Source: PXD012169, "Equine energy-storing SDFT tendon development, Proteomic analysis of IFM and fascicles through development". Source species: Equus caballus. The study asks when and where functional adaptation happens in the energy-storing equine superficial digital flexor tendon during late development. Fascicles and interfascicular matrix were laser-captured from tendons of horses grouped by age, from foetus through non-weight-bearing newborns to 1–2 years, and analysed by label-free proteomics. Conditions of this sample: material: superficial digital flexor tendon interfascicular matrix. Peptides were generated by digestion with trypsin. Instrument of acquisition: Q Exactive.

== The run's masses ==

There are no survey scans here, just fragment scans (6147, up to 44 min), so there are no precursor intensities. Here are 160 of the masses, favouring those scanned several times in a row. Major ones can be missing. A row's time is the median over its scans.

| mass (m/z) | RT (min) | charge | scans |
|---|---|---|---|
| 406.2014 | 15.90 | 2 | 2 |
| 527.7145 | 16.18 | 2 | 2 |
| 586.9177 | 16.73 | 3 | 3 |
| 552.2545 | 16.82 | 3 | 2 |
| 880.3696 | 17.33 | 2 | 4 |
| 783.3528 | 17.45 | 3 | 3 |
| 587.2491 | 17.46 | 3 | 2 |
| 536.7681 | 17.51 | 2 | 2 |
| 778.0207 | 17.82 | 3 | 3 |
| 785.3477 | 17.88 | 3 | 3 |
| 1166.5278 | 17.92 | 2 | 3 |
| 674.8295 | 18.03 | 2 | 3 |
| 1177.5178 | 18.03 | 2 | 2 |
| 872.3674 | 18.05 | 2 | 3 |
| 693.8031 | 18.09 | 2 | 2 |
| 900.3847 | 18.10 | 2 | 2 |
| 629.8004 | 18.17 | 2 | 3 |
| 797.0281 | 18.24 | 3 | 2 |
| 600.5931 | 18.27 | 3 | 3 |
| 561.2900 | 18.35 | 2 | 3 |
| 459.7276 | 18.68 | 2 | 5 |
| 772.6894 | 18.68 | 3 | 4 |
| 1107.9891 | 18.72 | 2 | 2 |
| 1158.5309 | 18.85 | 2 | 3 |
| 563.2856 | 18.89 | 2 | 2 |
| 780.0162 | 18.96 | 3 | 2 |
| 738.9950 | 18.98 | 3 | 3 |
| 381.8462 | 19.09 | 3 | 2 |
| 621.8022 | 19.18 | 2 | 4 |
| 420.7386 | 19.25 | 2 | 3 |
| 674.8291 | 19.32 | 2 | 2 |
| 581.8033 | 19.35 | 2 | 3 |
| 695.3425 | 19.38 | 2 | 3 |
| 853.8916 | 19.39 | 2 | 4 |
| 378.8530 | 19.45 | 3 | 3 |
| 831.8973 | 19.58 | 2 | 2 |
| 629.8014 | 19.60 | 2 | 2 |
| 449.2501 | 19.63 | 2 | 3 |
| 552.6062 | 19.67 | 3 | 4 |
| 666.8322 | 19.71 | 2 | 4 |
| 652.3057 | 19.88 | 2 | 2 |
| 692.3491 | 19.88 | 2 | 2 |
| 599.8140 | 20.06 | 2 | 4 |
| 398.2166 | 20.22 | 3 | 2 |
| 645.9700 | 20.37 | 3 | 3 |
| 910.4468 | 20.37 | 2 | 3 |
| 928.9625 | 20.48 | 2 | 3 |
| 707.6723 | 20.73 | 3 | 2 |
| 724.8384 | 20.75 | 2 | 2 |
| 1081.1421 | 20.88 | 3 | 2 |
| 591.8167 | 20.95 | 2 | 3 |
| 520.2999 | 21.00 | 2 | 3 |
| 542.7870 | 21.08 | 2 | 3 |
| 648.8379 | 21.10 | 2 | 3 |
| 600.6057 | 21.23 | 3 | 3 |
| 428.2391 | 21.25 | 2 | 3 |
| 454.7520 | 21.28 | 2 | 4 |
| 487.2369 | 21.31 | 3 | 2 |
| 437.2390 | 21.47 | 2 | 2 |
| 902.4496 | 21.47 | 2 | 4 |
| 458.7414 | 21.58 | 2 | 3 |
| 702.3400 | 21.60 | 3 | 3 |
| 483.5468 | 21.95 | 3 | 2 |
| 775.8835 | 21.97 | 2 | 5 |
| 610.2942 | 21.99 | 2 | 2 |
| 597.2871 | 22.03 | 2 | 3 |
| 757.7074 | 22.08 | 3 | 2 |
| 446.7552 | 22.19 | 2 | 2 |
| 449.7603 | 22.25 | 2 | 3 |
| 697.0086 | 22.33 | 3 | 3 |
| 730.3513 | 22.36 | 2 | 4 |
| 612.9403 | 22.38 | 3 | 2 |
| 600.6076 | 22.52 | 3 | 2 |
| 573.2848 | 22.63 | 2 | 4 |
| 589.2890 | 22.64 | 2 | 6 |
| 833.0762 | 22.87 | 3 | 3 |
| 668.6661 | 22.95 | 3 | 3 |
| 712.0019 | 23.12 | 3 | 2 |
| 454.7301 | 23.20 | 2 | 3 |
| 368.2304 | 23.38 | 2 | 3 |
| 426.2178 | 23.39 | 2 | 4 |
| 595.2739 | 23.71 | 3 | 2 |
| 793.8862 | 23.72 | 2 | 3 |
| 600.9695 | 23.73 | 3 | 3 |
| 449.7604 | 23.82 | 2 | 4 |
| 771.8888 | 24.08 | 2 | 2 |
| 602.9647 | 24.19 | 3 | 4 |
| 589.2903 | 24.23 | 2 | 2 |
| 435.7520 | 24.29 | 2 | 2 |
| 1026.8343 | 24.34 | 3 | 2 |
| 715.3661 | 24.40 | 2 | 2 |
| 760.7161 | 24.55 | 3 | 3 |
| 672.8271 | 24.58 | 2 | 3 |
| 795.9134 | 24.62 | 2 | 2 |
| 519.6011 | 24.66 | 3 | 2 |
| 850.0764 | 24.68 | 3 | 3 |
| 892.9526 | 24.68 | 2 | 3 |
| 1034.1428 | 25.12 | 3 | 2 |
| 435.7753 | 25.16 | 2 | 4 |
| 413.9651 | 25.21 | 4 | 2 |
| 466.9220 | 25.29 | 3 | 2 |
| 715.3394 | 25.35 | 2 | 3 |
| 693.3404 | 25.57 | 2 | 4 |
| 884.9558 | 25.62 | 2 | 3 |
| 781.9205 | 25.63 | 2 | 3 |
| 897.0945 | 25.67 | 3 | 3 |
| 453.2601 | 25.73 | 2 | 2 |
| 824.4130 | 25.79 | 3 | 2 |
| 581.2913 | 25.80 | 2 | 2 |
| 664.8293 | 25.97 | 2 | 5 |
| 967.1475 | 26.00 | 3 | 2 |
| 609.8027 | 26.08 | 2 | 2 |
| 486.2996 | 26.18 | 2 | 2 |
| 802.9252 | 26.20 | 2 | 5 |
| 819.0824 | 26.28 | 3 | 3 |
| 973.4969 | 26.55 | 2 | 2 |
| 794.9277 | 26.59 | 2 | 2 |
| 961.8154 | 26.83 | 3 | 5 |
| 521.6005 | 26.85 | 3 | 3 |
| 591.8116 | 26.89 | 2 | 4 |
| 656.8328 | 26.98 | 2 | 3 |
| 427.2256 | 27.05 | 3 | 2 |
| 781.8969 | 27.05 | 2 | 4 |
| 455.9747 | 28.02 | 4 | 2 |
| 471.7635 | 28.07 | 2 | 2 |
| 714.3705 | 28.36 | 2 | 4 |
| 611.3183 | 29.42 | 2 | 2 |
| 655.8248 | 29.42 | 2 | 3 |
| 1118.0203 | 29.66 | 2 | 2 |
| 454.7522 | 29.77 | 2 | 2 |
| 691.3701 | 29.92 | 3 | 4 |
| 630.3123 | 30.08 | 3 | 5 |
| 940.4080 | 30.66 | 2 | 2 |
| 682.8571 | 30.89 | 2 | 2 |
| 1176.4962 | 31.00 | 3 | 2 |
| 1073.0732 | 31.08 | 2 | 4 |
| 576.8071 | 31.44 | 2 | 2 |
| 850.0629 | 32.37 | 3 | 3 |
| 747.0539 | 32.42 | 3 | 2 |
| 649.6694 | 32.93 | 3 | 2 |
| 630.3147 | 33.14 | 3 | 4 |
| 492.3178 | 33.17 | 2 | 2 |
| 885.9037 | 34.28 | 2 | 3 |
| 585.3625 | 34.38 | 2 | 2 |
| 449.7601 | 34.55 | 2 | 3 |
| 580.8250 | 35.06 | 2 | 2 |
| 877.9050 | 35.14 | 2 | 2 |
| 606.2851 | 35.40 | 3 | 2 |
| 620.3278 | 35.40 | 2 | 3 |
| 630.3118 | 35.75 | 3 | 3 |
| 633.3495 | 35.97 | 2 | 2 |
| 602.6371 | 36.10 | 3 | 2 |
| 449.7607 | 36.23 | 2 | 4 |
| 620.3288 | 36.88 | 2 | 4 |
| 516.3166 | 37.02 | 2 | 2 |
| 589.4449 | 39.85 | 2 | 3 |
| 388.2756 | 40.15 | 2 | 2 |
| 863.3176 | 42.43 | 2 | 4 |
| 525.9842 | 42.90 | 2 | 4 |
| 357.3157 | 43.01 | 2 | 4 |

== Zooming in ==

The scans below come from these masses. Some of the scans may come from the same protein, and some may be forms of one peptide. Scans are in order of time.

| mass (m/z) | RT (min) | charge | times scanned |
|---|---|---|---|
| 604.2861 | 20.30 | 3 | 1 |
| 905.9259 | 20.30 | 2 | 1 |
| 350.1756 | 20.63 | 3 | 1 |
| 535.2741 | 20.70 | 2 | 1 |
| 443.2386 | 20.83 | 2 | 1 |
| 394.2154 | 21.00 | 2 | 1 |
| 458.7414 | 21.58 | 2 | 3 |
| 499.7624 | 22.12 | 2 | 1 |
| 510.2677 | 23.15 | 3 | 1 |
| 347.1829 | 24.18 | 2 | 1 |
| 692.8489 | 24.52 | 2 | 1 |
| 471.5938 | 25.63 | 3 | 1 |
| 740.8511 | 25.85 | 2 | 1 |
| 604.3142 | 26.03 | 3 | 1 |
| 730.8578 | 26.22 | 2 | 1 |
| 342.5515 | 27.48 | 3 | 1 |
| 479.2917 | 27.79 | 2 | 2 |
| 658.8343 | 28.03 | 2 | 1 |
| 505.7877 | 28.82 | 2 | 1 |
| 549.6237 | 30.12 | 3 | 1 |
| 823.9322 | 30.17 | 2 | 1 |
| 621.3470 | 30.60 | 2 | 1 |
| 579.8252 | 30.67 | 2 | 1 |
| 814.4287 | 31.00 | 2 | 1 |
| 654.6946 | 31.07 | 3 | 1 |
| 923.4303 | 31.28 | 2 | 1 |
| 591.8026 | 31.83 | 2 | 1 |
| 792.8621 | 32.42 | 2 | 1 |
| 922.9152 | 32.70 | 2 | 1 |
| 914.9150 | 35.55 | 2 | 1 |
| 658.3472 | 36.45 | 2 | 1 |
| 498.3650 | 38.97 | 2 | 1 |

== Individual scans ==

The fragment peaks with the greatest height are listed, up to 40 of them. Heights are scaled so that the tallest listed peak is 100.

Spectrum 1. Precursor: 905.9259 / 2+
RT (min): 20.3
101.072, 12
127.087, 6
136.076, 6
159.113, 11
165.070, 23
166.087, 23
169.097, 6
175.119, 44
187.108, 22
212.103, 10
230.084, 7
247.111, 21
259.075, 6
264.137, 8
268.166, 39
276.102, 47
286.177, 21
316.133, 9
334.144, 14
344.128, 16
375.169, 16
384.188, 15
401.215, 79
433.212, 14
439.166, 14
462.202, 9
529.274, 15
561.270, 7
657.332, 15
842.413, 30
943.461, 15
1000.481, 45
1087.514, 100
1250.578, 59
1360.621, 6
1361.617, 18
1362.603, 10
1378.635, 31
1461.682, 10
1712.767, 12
Putative peptide: VSVM[+15.9949]QYSGTGQQQPER, probability 99%
Peak assignments: imm. Q = 101.072 | imm. Y = 136.076 | a2 = 159.113 | b2-H2O = 169.097 | y1 = 175.119 | b2 = 187.108 | int VM[+15.9949] = 247.111 | b3-H2O = 268.166 | int M[+15.9949]Q = 276.102 | b3 = 286.177 | int SVM[+15.9949]-H2O = 316.133 | int SVM[+15.9949] = 334.144 | int VM[+15.9949]Q = 375.169 | y3-NH3 = 384.188 | y3 = 401.215 | b4 = 433.212 | int M[+15.9949]QY = 439.166 | int SVM[+15.9949]Q = 462.202 | y4 = 529.274 | b5 = 561.270 | y5 = 657.332 | y7 = 842.413 | y8 = 943.461 | y9 = 1000.481 | y10 = 1087.514 | y11 = 1250.578 | y12-H2O = 1360.621 | y12-NH3 = 1361.617 | y12 = 1378.635 | y13-CH4SO = 1461.682

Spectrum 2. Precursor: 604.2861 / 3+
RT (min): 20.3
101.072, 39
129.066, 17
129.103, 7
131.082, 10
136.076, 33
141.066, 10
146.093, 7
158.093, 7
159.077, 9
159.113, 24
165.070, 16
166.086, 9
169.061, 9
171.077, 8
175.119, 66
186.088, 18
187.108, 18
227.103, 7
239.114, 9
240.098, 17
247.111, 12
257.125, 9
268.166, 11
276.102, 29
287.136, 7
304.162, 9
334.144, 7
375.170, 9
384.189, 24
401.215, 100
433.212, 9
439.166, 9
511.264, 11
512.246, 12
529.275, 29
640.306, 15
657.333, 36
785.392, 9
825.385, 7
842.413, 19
Same neutral mass as scan 1, at another charge and at about the same time. Recurring here: scan 1's b2, b4, y1, y3, y4, y5 and y7.
Putative peptide: VSVM[+15.9949]QYSGTGQQQPER, probability 99%
Peak assignments: imm. Q = 101.072 | int GT-CO = 131.082 | imm. Y = 136.076 | int GT-H2O = 141.066 | y1-NH3 = 158.093 | int GT = 159.077 | a2 = 159.113 | y1 = 175.119 | int GQ = 186.088 | b2 = 187.108 | int PE = 227.103 | int VM[+15.9949] = 247.111 | int QQ = 257.125 | b3-H2O = 268.166 | int M[+15.9949]Q = 276.102 | y2-NH3 = 287.136 | y2 = 304.162 | int SVM[+15.9949] = 334.144 | int VM[+15.9949]Q = 375.170 | y3-NH3 = 384.189 | y3 = 401.215 | b4 = 433.212 | int M[+15.9949]QY = 439.166 | y4-H2O = 511.264 | y4-NH3 = 512.246 | y4 = 529.275 | y5-NH3 = 640.306 | y5 = 657.333 | y6 = 785.392 | y7-NH3 = 825.385 | y7 = 842.413

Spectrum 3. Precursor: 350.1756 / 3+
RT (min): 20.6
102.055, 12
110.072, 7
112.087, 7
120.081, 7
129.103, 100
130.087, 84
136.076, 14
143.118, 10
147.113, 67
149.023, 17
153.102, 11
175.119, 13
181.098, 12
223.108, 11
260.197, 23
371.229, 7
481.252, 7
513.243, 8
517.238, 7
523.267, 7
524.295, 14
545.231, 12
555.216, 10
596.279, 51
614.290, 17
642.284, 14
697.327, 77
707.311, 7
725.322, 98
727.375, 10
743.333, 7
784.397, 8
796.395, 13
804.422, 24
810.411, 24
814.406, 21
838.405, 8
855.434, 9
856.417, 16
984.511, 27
Putative peptide: M[+15.9949]PSGRDELK, probability 90%
Peak assignments: imm. E = 102.055 | imm. R-NH3 = 112.087 | y1-H2O = 129.103 | y1-NH3 = 130.087 | y1 = 147.113 | b2-CH4SO = 181.098 | y2 = 260.197 | y3-H2O = 371.229 | b5-CH4SO = 481.252 | int PSGRD = 513.243 | b6-CH4SO = 596.279 | int PSGRDE = 642.284 | b7-CH4SO = 725.322 | y7 = 804.422 | b8-CH4SO = 838.405

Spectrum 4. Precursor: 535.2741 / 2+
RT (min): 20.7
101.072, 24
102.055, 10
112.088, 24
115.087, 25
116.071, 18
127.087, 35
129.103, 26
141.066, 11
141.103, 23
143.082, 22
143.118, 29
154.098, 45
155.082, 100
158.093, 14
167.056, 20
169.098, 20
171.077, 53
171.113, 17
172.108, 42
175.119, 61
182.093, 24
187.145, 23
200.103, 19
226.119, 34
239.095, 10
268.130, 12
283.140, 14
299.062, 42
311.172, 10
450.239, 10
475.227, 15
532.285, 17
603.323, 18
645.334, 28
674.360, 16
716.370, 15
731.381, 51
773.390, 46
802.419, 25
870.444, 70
Putative peptide: QAPGAGLGQDR, probability 99%
Peak assignments: a1 = 101.072 | imm. R-NH3 = 112.088 | y1-NH3 = 158.093 | a2 = 172.108 | y1 = 175.119 | b2-H2O = 182.093 | b2 = 200.103 | int APG = 226.119 | int PGAG = 283.140 | y4 = 475.227 | y6 = 645.334 | y7 = 716.370 | y8 = 773.390 | y9 = 870.444

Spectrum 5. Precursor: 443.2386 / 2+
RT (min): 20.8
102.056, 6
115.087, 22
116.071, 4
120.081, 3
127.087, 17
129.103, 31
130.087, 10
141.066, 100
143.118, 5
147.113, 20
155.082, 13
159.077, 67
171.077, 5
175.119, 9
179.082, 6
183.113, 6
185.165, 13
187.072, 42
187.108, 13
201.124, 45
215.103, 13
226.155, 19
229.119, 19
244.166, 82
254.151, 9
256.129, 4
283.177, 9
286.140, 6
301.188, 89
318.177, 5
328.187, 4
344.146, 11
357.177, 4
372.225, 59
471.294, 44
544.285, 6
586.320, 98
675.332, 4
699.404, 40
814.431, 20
Putative peptide: ADIDVAGPK, probability 99%
Peak assignments: int GP-CO = 127.087 | y1-H2O = 129.103 | y1-NH3 = 130.087 | y1 = 147.113 | int GP = 155.082 | a2 = 159.077 | b2 = 187.072 | int DV-CO = 187.108 | int DI-CO = 201.124 | int DV = 215.103 | y2-H2O = 226.155 | int DI = 229.119 | y2 = 244.166 | y3-H2O = 283.177 | int DVA = 286.140 | y3 = 301.188 | int IDV = 328.187 | int DID = 344.146 | y4 = 372.225 | y5 = 471.294 | y6 = 586.320 | y7 = 699.404 | y8 = 814.431

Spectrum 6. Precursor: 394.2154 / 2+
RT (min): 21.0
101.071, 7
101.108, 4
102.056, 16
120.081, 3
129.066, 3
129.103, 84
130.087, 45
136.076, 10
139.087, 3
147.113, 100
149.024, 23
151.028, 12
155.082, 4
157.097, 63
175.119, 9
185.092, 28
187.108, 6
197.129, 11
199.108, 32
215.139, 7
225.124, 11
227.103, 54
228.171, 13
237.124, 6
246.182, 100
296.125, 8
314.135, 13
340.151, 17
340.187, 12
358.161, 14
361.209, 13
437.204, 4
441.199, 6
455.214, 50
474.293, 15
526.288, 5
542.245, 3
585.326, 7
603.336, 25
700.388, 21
Putative peptide: SPELDVK, probability 99%
Peak assignments: imm. K = 101.108 | imm. E = 102.056 | y1-H2O = 129.103 | y1-NH3 = 130.087 | y1 = 147.113 | a2 = 157.097 | b2 = 185.092 | int PE-CO = 199.108 | int PE = 227.103 | y2-H2O = 228.171 | y2 = 246.182 | b3-H2O = 296.125 | b3 = 314.135 | int ELD-H2O = 340.151 | int PEL = 340.187 | int ELD = 358.161 | y3 = 361.209 | int PELD = 455.214 | y4 = 474.293 | b5 = 542.245 | y5-H2O = 585.326 | y5 = 603.336 | y6 = 700.388

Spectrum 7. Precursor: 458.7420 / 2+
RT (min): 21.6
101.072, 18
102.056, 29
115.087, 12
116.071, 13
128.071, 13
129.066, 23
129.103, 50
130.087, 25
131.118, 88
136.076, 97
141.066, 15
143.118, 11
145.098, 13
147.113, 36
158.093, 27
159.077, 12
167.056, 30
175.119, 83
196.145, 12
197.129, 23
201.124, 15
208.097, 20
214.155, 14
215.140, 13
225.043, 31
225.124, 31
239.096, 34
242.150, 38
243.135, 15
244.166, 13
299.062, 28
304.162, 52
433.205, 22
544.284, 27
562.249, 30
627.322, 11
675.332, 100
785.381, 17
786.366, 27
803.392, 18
Putative peptide: LQLEEER, probability 99%
Peak assignments: imm. Q = 101.072 | imm. E = 102.056 | y1-NH3 = 158.093 | y1 = 175.119 | a2 = 214.155 | b2-NH3 = 225.124 | b2 = 242.150 | y2 = 304.162 | y3 = 433.205 | y4 = 562.249 | y5 = 675.332 | y6-H2O = 785.381 | y6-NH3 = 786.366 | y6 = 803.392

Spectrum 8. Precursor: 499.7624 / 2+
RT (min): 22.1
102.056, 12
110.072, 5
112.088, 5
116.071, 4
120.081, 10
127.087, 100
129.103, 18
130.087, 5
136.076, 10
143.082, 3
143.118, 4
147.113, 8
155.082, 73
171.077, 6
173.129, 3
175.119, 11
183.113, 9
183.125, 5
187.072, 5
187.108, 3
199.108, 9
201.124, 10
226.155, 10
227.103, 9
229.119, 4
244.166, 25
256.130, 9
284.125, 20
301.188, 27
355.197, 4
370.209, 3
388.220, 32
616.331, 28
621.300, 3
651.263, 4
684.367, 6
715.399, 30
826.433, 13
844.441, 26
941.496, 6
Putative peptide: GPEVDISGPK, probability 99%
Peak assignments: imm. E = 102.056 | a2 = 127.087 | y1-H2O = 129.103 | y1-NH3 = 130.087 | y1 = 147.113 | b2 = 155.082 | int IS-CO = 173.129 | int IS-H2O = 183.113 | int PE-CO = 199.108 | int IS = 201.124 | y2-H2O = 226.155 | int PE = 227.103 | int EV = 229.119 | y2 = 244.166 | a3 = 256.130 | b3 = 284.125 | y3 = 301.188 | int ISGP = 355.197 | y4-H2O = 370.209 | y4 = 388.220 | y6 = 616.331 | y7 = 715.399 | y8-H2O = 826.433 | y8 = 844.441 | y9 = 941.496

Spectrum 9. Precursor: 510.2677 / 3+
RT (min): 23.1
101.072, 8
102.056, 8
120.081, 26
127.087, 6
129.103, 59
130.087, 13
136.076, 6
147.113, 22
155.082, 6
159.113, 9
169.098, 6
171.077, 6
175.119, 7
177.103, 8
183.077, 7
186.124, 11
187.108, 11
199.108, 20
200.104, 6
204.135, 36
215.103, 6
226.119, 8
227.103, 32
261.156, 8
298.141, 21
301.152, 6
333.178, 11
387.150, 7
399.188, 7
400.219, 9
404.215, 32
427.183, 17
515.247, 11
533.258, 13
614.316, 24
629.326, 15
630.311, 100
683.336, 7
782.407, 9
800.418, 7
Putative peptide: VKGDVDVSVPEAEGK, probability 99%
Peak assignments: imm. E = 102.056 | y1-H2O = 129.103 | y1-NH3 = 130.087 | y1 = 147.113 | y2-H2O = 186.124 | y2-NH3 = 187.108 | int PE-CO = 199.108 | y2 = 204.135 | int DV = 215.103 | int PE = 227.103 | int PEA = 298.141 | int KGD = 301.152 | y3 = 333.178 | int GDVD = 387.150 | b4 = 400.219 | y4 = 404.215 | int PEAE = 427.183 | y5-H2O = 515.247 | y5 = 533.258 | b6 = 614.316 | y6 = 630.311 | b14-NH3++ = 683.336 | b8-H2O = 782.407 | b8 = 800.418

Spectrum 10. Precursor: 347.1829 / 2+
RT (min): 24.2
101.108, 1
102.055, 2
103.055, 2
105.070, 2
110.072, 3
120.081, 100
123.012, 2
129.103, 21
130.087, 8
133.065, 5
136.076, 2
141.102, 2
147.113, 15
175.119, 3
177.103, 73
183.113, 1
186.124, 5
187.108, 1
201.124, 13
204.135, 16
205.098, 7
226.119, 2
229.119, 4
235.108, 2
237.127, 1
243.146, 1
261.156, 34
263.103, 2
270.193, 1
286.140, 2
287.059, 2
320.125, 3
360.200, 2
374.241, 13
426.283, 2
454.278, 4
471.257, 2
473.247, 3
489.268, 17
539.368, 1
Putative peptide: GFDLGGK, probability 99%
Peak assignments: imm. K = 101.108 | imm. F = 120.081 | y1-H2O = 129.103 | y1-NH3 = 130.087 | y1 = 147.113 | a2 = 177.103 | y2-H2O = 186.124 | y2-NH3 = 187.108 | int DL-CO = 201.124 | y2 = 204.135 | b2 = 205.098 | int DL = 229.119 | int FD-CO = 235.108 | y3-H2O = 243.146 | y3 = 261.156 | int FD = 263.103 | int DLG = 286.140 | b3 = 320.125 | y4 = 374.241 | y5-H2O = 471.257 | y5 = 489.268

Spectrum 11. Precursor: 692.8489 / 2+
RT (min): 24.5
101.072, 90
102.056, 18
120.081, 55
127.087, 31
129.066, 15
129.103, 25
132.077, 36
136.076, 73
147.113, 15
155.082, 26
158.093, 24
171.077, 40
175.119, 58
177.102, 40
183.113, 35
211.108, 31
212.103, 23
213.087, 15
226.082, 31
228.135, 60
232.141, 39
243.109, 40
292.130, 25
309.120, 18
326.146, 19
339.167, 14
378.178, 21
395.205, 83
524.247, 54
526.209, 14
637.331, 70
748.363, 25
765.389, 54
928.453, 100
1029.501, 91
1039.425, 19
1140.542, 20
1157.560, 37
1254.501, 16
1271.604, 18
Putative peptide: INQTYQLEYGR, probability 99%
Peak assignments: imm. Q = 101.072 | imm. E = 102.056 | imm. Y = 136.076 | y1-NH3 = 158.093 | y1 = 175.119 | b2-NH3 = 211.108 | b2 = 228.135 | y2 = 232.141 | int NQ = 243.109 | int YQ = 292.130 | b3-NH3 = 339.167 | y3-NH3 = 378.178 | y3 = 395.205 | y4 = 524.247 | y5 = 637.331 | b6 = 748.363 | y6 = 765.389 | y7 = 928.453 | y8 = 1029.501 | y9-NH3 = 1140.542 | y9 = 1157.560 | y10 = 1271.604

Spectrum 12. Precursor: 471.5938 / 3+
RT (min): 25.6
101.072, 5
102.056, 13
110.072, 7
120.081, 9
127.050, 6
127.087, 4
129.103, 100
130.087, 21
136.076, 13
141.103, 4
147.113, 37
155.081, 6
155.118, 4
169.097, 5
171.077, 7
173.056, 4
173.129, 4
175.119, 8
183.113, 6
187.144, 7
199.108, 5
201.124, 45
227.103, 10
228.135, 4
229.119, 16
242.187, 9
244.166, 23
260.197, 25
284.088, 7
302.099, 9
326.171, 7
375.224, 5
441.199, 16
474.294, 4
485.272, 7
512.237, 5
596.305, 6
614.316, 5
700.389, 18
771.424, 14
Putative peptide: VEGDLKAPEVDLK, probability 50%; or VEGDLKAPEVDIK, probability 50%
The I/L forms fit the peaks equally well.
Peak assignments (best match): imm. E = 102.056 | y1-H2O = 129.103 | y1-NH3 = 130.087 | y1 = 147.113 | a2 = 201.124 | b2 = 229.119 | y2-H2O = 242.187 | y2 = 260.197 | int EGD-H2O = 284.088 | int EGD = 302.099 | int PEV = 326.171 | y3 = 375.224 | int PEVD = 441.199 | y4 = 474.294 | y6 = 700.389 | y7 = 771.424

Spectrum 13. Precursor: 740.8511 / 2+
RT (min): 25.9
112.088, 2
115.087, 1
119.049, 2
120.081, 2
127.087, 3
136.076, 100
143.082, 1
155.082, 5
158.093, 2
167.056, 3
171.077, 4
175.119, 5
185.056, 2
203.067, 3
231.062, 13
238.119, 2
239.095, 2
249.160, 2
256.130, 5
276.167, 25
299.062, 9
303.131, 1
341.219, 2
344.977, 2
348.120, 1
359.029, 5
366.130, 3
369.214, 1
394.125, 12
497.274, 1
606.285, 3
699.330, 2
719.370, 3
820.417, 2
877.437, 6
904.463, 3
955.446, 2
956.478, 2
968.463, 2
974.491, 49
Putative peptide: DDYIPGTLQSDTR, probability 99%
Peak assignments: imm. R-NH3 = 112.088 | int PG-CO = 127.087 | imm. Y = 136.076 | int PG = 155.082 | y1-NH3 = 158.093 | y1 = 175.119 | a2 = 203.067 | b2 = 231.062 | int PGT-H2O = 238.119 | int PGT = 256.130 | y2 = 276.167 | a3 = 366.130 | int IPGT = 369.214 | b3 = 394.125 | int PGTLQ = 497.274 | y5 = 606.285 | y6 = 719.370 | y7 = 820.417 | y8 = 877.437 | y9-H2O = 956.478 | y9 = 974.491

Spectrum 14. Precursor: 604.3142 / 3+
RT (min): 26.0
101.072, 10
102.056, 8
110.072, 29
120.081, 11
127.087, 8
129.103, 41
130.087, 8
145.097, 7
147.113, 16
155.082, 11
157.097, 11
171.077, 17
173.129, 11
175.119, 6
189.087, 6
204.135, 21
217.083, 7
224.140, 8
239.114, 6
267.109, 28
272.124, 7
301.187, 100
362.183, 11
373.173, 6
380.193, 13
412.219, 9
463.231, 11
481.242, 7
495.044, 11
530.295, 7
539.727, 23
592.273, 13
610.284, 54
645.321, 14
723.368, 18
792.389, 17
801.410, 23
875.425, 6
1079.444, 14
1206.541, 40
Putative peptide: HELTEISTVGVDTQPGK, probability 99%
Peak assignments: imm. Q = 101.072 | imm. E = 102.056 | imm. H = 110.072 | int PG-CO = 127.087 | y1-H2O = 129.103 | y1-NH3 = 130.087 | y1 = 147.113 | int PG = 155.082 | int VG = 157.097 | int ST-H2O = 171.077 | int ST = 189.087 | y2 = 204.135 | int DT = 217.083 | a2 = 239.114 | b2 = 267.109 | int GVD = 272.124 | y3 = 301.187 | int GVDT = 373.173 | b3 = 380.193 | y4-NH3 = 412.219 | b4-H2O = 463.231 | b4 = 481.242 | y5 = 530.295 | b5-H2O = 592.273 | b5 = 610.284 | y6 = 645.321 | b6 = 723.368 | b7-H2O = 792.389 | y8 = 801.410

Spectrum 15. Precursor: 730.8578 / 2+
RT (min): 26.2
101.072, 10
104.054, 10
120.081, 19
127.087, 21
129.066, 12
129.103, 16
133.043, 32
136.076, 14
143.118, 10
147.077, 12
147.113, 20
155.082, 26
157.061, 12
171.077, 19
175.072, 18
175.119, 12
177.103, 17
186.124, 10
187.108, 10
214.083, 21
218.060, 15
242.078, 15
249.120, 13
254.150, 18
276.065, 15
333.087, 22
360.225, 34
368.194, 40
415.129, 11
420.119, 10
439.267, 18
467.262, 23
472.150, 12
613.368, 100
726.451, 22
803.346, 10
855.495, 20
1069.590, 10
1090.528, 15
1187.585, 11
Putative peptide: SSGC[+57.0215]DVELPGVNVK, probability 99%
Peak assignments: y1-H2O = 129.103 | imm. C(cam) = 133.043 | a2 = 147.077 | y1 = 147.113 | b2-H2O = 157.061 | b2 = 175.072 | b3-H2O = 214.083 | int PGV = 254.150 | int GC[+57.0215]D = 333.087 | y3 = 360.225 | int PGVN = 368.194 | int SGC[+57.0215]D = 420.119 | int PGVNV = 467.262 | y6 = 613.368 | y7 = 726.451 | y8 = 855.495 | y10 = 1069.590

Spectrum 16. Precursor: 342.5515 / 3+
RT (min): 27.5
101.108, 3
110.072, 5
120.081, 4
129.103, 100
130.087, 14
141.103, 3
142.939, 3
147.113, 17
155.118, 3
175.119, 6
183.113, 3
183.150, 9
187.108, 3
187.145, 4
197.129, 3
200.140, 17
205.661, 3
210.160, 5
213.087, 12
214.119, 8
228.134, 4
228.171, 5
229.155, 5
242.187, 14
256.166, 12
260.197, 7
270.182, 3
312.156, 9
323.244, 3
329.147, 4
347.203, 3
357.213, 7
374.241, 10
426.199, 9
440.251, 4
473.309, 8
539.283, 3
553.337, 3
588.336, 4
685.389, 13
Putative peptide: IKVPDVNIK, probability 99%
Peak assignments: imm. K = 101.108 | y1-H2O = 129.103 | y1-NH3 = 130.087 | y1 = 147.113 | b2 = 242.187 | y2 = 260.197 | int VPD = 312.156 | b3-H2O = 323.244 | int DVN = 329.147 | y3-NH3 = 357.213 | y3 = 374.241 | int PDVN = 426.199 | int KVPD = 440.251 | y4 = 473.309 | int PDVNI = 539.283 | b5 = 553.337 | y5 = 588.336 | y6 = 685.389

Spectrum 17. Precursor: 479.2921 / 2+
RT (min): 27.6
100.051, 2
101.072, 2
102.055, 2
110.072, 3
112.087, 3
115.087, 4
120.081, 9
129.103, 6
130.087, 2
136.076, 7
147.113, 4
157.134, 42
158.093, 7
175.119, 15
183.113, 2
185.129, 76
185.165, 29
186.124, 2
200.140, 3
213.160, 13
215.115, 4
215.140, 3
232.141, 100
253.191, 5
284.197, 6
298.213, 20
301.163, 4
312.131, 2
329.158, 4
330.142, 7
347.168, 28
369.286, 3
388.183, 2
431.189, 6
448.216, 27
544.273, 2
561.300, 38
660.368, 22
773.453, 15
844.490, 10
Putative peptide: IALVITDGR, probability 99%
Peak assignments: imm. R-NH3 = 112.087 | a2 = 157.134 | y1-NH3 = 158.093 | y1 = 175.119 | b2 = 185.129 | int LV-CO = 185.165 | int LV = 213.160 | y2-NH3 = 215.115 | int IT = 215.140 | y2 = 232.141 | int ALV = 284.197 | b3 = 298.213 | y3-H2O = 329.158 | y3-NH3 = 330.142 | y3 = 347.168 | y4-NH3 = 431.189 | y4 = 448.216 | y5-NH3 = 544.273 | y5 = 561.300 | y6 = 660.368 | y7 = 773.453 | y8 = 844.490

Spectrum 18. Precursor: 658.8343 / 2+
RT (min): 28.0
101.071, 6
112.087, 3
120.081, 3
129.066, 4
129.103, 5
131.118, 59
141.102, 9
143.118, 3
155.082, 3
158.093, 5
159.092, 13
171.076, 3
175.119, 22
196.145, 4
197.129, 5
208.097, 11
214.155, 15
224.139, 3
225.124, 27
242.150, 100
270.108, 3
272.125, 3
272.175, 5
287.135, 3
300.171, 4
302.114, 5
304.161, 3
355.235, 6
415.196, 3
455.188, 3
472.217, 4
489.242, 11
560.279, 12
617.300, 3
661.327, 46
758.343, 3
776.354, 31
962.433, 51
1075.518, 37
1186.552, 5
Putative peptide: LQIWDTAGQER, probability 95%
Peak assignments: imm. Q = 101.071 | imm. R-NH3 = 112.087 | int AG = 129.066 | y1-NH3 = 158.093 | imm. W = 159.092 | y1 = 175.119 | a2 = 214.155 | b2-H2O = 224.139 | b2-NH3 = 225.124 | b2 = 242.150 | int IW-CO = 272.175 | y2-NH3 = 287.135 | int IW = 300.171 | int WD = 302.114 | y2 = 304.161 | b3 = 355.235 | y3-NH3 = 415.196 | y4-NH3 = 472.217 | y4 = 489.242 | y5 = 560.279 | y6 = 661.327 | y7-H2O = 758.343 | y7 = 776.354 | y8 = 962.433 | y9 = 1075.518 | y10-NH3 = 1186.552

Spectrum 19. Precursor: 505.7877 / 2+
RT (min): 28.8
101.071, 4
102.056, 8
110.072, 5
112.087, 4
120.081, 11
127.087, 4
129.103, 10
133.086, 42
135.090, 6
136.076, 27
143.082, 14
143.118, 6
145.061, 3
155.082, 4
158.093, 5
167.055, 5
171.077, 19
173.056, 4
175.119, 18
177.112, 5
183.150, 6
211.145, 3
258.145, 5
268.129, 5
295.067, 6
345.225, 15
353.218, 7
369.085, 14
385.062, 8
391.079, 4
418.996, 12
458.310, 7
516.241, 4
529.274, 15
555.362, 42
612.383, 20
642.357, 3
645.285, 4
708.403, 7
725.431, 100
Putative peptide: DGIP[+15.9949]GPLGLR, probability 90%
Peak assignments: imm. R-NH3 = 112.087 | int GP-CO = 127.087 | int P[+15.9949]G-CO = 143.082 | a2 = 145.061 | int GP = 155.082 | y1-NH3 = 158.093 | int P[+15.9949]G = 171.077 | b2 = 173.056 | y1 = 175.119 | int PL-CO = 183.150 | int PL = 211.145 | a3 = 258.145 | b3-H2O = 268.129 | y3 = 345.225 | y4 = 458.310 | y5 = 555.362 | y6 = 612.383 | y7-NH3 = 708.403 | y7 = 725.431

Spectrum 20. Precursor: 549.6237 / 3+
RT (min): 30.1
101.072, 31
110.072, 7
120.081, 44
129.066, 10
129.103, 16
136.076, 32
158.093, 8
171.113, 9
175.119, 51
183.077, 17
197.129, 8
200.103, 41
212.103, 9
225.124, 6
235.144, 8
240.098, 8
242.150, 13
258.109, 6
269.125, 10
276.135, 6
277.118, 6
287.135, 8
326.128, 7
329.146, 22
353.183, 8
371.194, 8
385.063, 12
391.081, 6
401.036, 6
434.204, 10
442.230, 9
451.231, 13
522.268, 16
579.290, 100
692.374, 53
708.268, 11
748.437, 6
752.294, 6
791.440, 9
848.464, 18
Putative peptide: AQELQQTGVLGAFER, probability 99%
Peak assignments: imm. Q = 101.072 | imm. F = 120.081 | int GA = 129.066 | y1-NH3 = 158.093 | int LG = 171.113 | y1 = 175.119 | b2-NH3 = 183.077 | b2 = 200.103 | int QE-H2O = 240.098 | int LQ = 242.150 | int QE = 258.109 | int GAF = 276.135 | int FE = 277.118 | y2-NH3 = 287.135 | b3 = 329.146 | int QEL-H2O = 353.183 | int QEL = 371.194 | y3-NH3 = 434.204 | b4 = 442.230 | y3 = 451.231 | y4 = 522.268 | y5 = 579.290 | y6 = 692.374 | y7 = 791.440 | y8 = 848.464

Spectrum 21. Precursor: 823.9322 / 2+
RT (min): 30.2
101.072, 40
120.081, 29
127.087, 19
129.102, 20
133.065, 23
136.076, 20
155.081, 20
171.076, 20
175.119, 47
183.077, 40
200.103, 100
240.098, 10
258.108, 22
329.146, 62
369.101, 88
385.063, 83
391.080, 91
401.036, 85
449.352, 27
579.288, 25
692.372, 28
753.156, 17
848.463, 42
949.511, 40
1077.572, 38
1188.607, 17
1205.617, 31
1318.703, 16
Same neutral mass as scan 20, in a different charge state and at about the same time. Recurring here: that scan's b2, b3, y1, y5, y6 and y8.
Putative peptide: AQELQQTGVLGAFER, probability 99%
Peak assignments: imm. Q = 101.072 | imm. F = 120.081 | y1 = 175.119 | b2-NH3 = 183.077 | b2 = 200.103 | int QE-H2O = 240.098 | int QE = 258.108 | b3 = 329.146 | y5 = 579.288 | y6 = 692.372 | y8 = 848.463 | y9 = 949.511 | y10 = 1077.572 | y11-NH3 = 1188.607 | y12 = 1318.703

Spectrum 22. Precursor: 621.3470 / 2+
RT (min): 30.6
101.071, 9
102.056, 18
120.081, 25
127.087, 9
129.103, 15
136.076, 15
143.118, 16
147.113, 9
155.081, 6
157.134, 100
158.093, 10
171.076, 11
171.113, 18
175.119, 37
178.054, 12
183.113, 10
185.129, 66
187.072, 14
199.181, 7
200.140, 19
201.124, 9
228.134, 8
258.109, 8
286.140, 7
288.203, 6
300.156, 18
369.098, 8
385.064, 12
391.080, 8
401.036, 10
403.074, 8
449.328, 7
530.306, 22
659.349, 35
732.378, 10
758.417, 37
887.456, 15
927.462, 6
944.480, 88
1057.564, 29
Putative peptide: ALLGEVEQNLR, probability 99%
Peak assignments: imm. Q = 101.071 | imm. E = 102.056 | int LG-CO = 143.118 | a2 = 157.134 | y1-NH3 = 158.093 | int LG = 171.113 | y1 = 175.119 | b2 = 185.129 | int GE = 187.072 | int NL-CO = 200.140 | int NL = 228.134 | int EQ = 258.109 | int GEV = 286.140 | y2 = 288.203 | int LGE = 300.156 | y4 = 530.306 | y5 = 659.349 | y6 = 758.417 | y7 = 887.456 | y8-NH3 = 927.462 | y8 = 944.480 | y9 = 1057.564

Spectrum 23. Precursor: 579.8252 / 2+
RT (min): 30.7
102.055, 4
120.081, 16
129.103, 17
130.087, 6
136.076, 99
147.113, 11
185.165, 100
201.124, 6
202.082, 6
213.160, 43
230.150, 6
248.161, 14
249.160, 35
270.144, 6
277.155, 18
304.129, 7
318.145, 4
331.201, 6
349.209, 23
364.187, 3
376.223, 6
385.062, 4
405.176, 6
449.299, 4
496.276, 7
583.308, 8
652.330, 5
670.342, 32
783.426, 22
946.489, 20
Putative peptide: VLYLSSFTTK, probability 99%
Peak assignments: imm. F = 120.081 | y1-H2O = 129.103 | y1-NH3 = 130.087 | imm. Y = 136.076 | y1 = 147.113 | a2 = 185.165 | int LS = 201.124 | b2 = 213.160 | y2-H2O = 230.150 | y2 = 248.161 | int LY-CO = 249.160 | int LY = 277.155 | y3-H2O = 331.201 | y3 = 349.209 | int YLS = 364.187 | b3 = 376.223 | y4 = 496.276 | y5 = 583.308 | y6-H2O = 652.330 | y6 = 670.342 | y7 = 783.426 | y8 = 946.489

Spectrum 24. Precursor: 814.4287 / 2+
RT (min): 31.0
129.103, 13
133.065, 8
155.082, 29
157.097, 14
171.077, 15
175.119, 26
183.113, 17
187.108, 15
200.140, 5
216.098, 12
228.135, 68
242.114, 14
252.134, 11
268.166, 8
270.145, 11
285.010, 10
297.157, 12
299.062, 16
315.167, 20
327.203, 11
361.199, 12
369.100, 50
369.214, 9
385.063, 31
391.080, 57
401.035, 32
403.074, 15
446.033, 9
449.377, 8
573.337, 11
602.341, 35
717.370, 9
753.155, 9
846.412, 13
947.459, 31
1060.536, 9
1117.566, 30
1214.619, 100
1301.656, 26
Putative peptide: AGVVSPGLTEDQLWR, probability 99%
Peak assignments: int GV-CO = 129.103 | int PG = 155.082 | int GV = 157.097 | y1 = 175.119 | int VS = 187.108 | a3 = 200.140 | b3 = 228.135 | int SPG = 242.114 | int PGL = 268.166 | b4 = 327.203 | y2 = 361.199 | int PGLT = 369.214 | y4 = 602.341 | y5 = 717.370 | y6 = 846.412 | y7 = 947.459 | y8 = 1060.536 | y9 = 1117.566 | y10 = 1214.619 | y11 = 1301.656

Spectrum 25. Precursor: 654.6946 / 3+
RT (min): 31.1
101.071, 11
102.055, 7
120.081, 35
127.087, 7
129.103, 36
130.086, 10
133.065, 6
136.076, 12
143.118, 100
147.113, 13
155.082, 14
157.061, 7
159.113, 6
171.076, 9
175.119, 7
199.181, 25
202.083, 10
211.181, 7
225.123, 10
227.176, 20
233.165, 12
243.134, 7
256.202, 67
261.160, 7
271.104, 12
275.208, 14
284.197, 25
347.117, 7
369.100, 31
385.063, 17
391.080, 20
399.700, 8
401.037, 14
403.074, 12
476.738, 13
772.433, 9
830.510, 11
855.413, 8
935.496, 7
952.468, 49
Putative peptide: no confident match

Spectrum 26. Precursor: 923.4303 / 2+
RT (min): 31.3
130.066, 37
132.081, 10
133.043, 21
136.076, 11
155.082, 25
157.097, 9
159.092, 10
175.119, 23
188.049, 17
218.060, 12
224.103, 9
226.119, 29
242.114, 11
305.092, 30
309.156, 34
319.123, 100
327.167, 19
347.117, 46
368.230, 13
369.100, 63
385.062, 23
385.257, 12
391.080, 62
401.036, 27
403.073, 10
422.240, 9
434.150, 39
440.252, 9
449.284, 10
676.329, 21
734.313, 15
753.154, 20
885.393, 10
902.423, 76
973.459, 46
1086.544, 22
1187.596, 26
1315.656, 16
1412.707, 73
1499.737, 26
Putative peptide: C[+57.0215]WSPGATIAPEMC[+57.0215]PIR, probability 99%
Peak assignments: a1 = 133.043 | int PG = 155.082 | imm. W = 159.092 | y1 = 175.119 | int SPG-H2O = 224.103 | int PGA = 226.119 | int SPG = 242.114 | a2 = 319.123 | int PGAT = 327.167 | b2 = 347.117 | y3-NH3 = 368.230 | y3 = 385.257 | b3 = 434.150 | int PGATI = 440.252 | y5 = 676.329 | y7-NH3 = 885.393 | y7 = 902.423 | y8 = 973.459 | y9 = 1086.544 | y10 = 1187.596 | y12 = 1315.656 | y13 = 1412.707 | y14 = 1499.737

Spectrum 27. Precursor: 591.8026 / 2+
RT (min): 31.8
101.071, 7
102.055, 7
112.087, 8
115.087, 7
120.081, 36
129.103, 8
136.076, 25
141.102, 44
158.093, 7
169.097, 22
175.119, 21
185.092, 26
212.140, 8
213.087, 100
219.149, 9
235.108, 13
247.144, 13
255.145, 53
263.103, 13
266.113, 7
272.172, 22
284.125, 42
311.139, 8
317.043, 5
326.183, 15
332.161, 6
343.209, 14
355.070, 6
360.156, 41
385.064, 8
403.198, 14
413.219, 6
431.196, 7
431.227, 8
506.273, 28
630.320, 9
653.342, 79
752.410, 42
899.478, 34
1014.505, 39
Putative peptide: APDFVFYAPR, probability 99%
Peak assignments: imm. R-NH3 = 112.087 | imm. F = 120.081 | imm. Y = 136.076 | a2 = 141.102 | y1-NH3 = 158.093 | b2 = 169.097 | y1 = 175.119 | int PD-CO = 185.092 | int PD = 213.087 | int FV-CO = 219.149 | int YA = 235.108 | int FV = 247.144 | y2-NH3 = 255.145 | int DF = 263.103 | b3-H2O = 266.113 | y2 = 272.172 | b3 = 284.125 | int FY = 311.139 | y3-NH3 = 326.183 | int YAP = 332.161 | y3 = 343.209 | int PDF = 360.156 | a4 = 403.198 | b4 = 431.196 | y4 = 506.273 | y5 = 653.342 | y6 = 752.410 | y7 = 899.478 | y8 = 1014.505

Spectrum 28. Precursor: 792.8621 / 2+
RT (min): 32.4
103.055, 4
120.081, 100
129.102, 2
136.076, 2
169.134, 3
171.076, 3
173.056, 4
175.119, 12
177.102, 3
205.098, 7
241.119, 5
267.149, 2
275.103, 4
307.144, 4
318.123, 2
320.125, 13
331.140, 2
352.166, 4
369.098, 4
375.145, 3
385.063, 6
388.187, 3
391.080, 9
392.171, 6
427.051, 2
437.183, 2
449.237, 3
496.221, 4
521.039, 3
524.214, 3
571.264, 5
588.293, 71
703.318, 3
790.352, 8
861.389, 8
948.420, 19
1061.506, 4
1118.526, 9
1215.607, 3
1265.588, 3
Putative peptide: DGFFGLSASDPVGC[+57.0215]R, probability 99%
Peak assignments: imm. F = 120.081 | b2 = 173.056 | y1 = 175.119 | int GF-CO = 177.102 | int GF = 205.098 | y2-NH3 = 318.123 | b3 = 320.125 | int GFF = 352.166 | y3-NH3 = 375.145 | y3 = 392.171 | a5 = 496.221 | b5 = 524.214 | y5-NH3 = 571.264 | y5 = 588.293 | y6 = 703.318 | y7 = 790.352 | y8 = 861.389 | y9 = 948.420 | y10 = 1061.506 | y11 = 1118.526 | y12 = 1265.588

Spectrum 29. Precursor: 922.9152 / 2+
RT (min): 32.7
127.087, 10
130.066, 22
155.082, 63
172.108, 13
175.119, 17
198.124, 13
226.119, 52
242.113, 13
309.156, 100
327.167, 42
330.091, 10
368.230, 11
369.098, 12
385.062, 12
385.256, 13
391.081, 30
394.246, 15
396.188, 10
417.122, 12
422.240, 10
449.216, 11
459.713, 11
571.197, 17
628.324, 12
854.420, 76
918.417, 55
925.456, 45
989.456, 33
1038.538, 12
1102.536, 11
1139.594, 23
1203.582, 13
Putative peptide: C[+39.9949]WSPGATIAP[+15.9949]EMC[+57.0215]PIR, probability 40%; or C[+39.9949]WSPGATIAPEM[+15.9949]C[+57.0215]PIR, probability 35%; or anything else, probability 25%
Same sequence; the site is what is uncertain.
Peak assignments (best match): y1 = 175.119 | int PGA = 226.119 | int SPG = 242.113 | int PGAT = 327.167 | b2 = 330.091 | y3-NH3 = 368.230 | y3 = 385.256 | b3 = 417.122 | b5 = 571.197 | y7 = 918.417 | y8 = 989.456 | y9 = 1102.536 | y10 = 1203.582

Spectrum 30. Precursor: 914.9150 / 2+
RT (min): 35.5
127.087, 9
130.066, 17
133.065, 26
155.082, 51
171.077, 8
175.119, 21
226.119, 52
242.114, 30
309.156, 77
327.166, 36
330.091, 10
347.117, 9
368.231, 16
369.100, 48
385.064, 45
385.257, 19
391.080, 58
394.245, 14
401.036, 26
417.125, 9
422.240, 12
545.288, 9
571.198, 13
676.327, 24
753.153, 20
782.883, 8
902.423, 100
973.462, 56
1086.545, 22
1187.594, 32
Against scan 26, the neutral mass is about 17.03 Da lighter. The peaks in common include that scan's y1, y3, y5, y7, y8, y9 and y10. Moved by the same mass: scan 26's b2 to 330.091, b3 to 417.125.
Putative peptide: C[+39.9949]WSPGATIAPEMC[+57.0215]PIR, probability 75%; or anything else, probability 25%
Peak assignments: y1 = 175.119 | int PGA = 226.119 | int SPG = 242.114 | int PGAT = 327.166 | b2 = 330.091 | y3-NH3 = 368.231 | y3 = 385.257 | b3 = 417.125 | y4 = 545.288 | b5 = 571.198 | y5 = 676.327 | y7 = 902.423 | y8 = 973.462 | y9 = 1086.545 | y10 = 1187.594

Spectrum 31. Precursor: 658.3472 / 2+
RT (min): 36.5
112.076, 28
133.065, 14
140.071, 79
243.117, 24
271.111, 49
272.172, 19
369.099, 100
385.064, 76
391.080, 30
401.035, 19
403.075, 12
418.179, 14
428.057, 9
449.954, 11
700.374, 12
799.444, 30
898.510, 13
Putative peptide: [+42.0106]-PMFVVNTNVPR, probability 99%
Peak assignments: a1 = 112.076 | b1 = 140.071 | a2 = 243.117 | b2 = 271.111 | y2 = 272.172 | b3 = 418.179 | y6 = 700.374 | y7 = 799.444 | y8 = 898.510

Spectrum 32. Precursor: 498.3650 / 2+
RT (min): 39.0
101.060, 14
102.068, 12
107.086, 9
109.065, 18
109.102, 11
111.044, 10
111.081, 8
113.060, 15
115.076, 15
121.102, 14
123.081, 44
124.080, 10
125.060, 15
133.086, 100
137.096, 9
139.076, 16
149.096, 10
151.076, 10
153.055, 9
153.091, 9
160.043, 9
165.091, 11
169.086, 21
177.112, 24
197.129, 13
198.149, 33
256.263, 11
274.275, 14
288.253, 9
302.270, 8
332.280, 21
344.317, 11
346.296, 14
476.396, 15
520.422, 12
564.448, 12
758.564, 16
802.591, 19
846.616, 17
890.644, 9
Putative peptide: no peptide assigned

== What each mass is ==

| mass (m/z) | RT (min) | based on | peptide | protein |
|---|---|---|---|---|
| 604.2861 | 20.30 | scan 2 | VSVM[+15.9949]QYSGTGQQQPER | COL6A1 |
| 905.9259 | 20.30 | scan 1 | VSVM[+15.9949]QYSGTGQQQPER | COL6A1 |
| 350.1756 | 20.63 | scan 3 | M[+15.9949]PSGRDELK | COL6A1 |
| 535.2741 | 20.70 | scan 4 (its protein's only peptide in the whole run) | QAPGAGLGQDR | Emerin (A0A9L0S1Q6) (rests on one peptide) |
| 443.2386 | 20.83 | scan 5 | ADIDVAGPK | AHNAK |
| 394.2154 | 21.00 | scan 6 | SPELDVK | AHNAK |
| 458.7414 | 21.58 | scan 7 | LQLEEER | a variant or close relative of MSN |
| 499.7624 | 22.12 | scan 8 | GPEVDISGPK | AHNAK |
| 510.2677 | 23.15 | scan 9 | VKGDVDVSVPEAEGK | AHNAK |
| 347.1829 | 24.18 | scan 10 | GFDLGGK | AHNAK |
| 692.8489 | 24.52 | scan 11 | INQTYQLEYGR | ANXA4 |
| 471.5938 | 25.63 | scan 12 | VEGDLKAPEVDLK (I or L uncertain) | AHNAK |
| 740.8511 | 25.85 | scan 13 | DDYIPGTLQSDTR | LAMB2 |
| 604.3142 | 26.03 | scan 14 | HELTEISTVGVDTQPGK | AHNAK |
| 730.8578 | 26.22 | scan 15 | SSGC[+57.0215]DVELPGVNVK | AHNAK |
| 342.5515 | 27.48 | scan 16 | IKVPDVNIK | AHNAK |
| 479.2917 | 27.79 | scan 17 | IALVITDGR | COL6A1 |
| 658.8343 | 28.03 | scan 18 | LQIWDTAGQER | RAB1B |
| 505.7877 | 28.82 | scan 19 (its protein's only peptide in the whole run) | DGIP[+15.9949]GPLGLR | COL5A3 (rests on one peptide) |
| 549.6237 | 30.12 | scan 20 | AQELQQTGVLGAFER | LAMB2 |
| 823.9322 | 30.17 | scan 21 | AQELQQTGVLGAFER | LAMB2 |
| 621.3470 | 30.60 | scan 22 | ALLGEVEQNLR | PPL |
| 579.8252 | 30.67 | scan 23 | VLYLSSFTTK | THY1 |
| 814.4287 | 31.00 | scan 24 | AGVVSPGLTEDQLWR | SFXN3 |
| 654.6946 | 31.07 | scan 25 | unknown | - |
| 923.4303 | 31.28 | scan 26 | C[+57.0215]WSPGATIAPEMC[+57.0215]PIR | FBN1 |
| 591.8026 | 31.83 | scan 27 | APDFVFYAPR | MSN |
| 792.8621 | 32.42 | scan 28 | DGFFGLSASDPVGC[+57.0215]R | LAMB2 |
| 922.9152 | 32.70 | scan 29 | C[+39.9949]WSPGATIAP[+15.9949]EMC[+57.0215]PIR (only a guess) | FBN1, if the peptide is right |
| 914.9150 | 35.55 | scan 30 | C[+39.9949]WSPGATIAPEMC[+57.0215]PIR (uncertain) | FBN1, if the peptide is right |
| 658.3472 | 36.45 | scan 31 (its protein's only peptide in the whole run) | [+42.0106]-PMFVVNTNVPR | MIF (rests on one peptide) |
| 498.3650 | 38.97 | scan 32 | unknown | - |

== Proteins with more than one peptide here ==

- Scans 1, 2, 3 and 17: 3 peptides of Collagen alpha-1(VI) chain (COL6A1, A0A3Q2KM06). These scans cover residues 106-114, 723-731 and 872-887 of its 1027 residues.
- Scans 5, 6, 8, 9, 10, 12, 14, 15 and 16: 9 peptides of AHNAK nucleoprotein (AHNAK, A0A3Q2HJF2). These scans cover residues 188-204, 261-267, 1409-1417, 2337-2343, 2463-2486, 2721-2733, 3320-3329 and 5498-5511 of its 5885 residues.
- Scans 7 and 27: 2 peptides of Moesin (MSN, A0A3Q2HM18) or of its close relatives.
- Scans 13, 20, 21 and 28: 3 peptides of Laminin subunit beta 2 (LAMB2, F7BK38). These scans cover residues 492-506, 699-711 and 1253-1267 of its 1836 residues.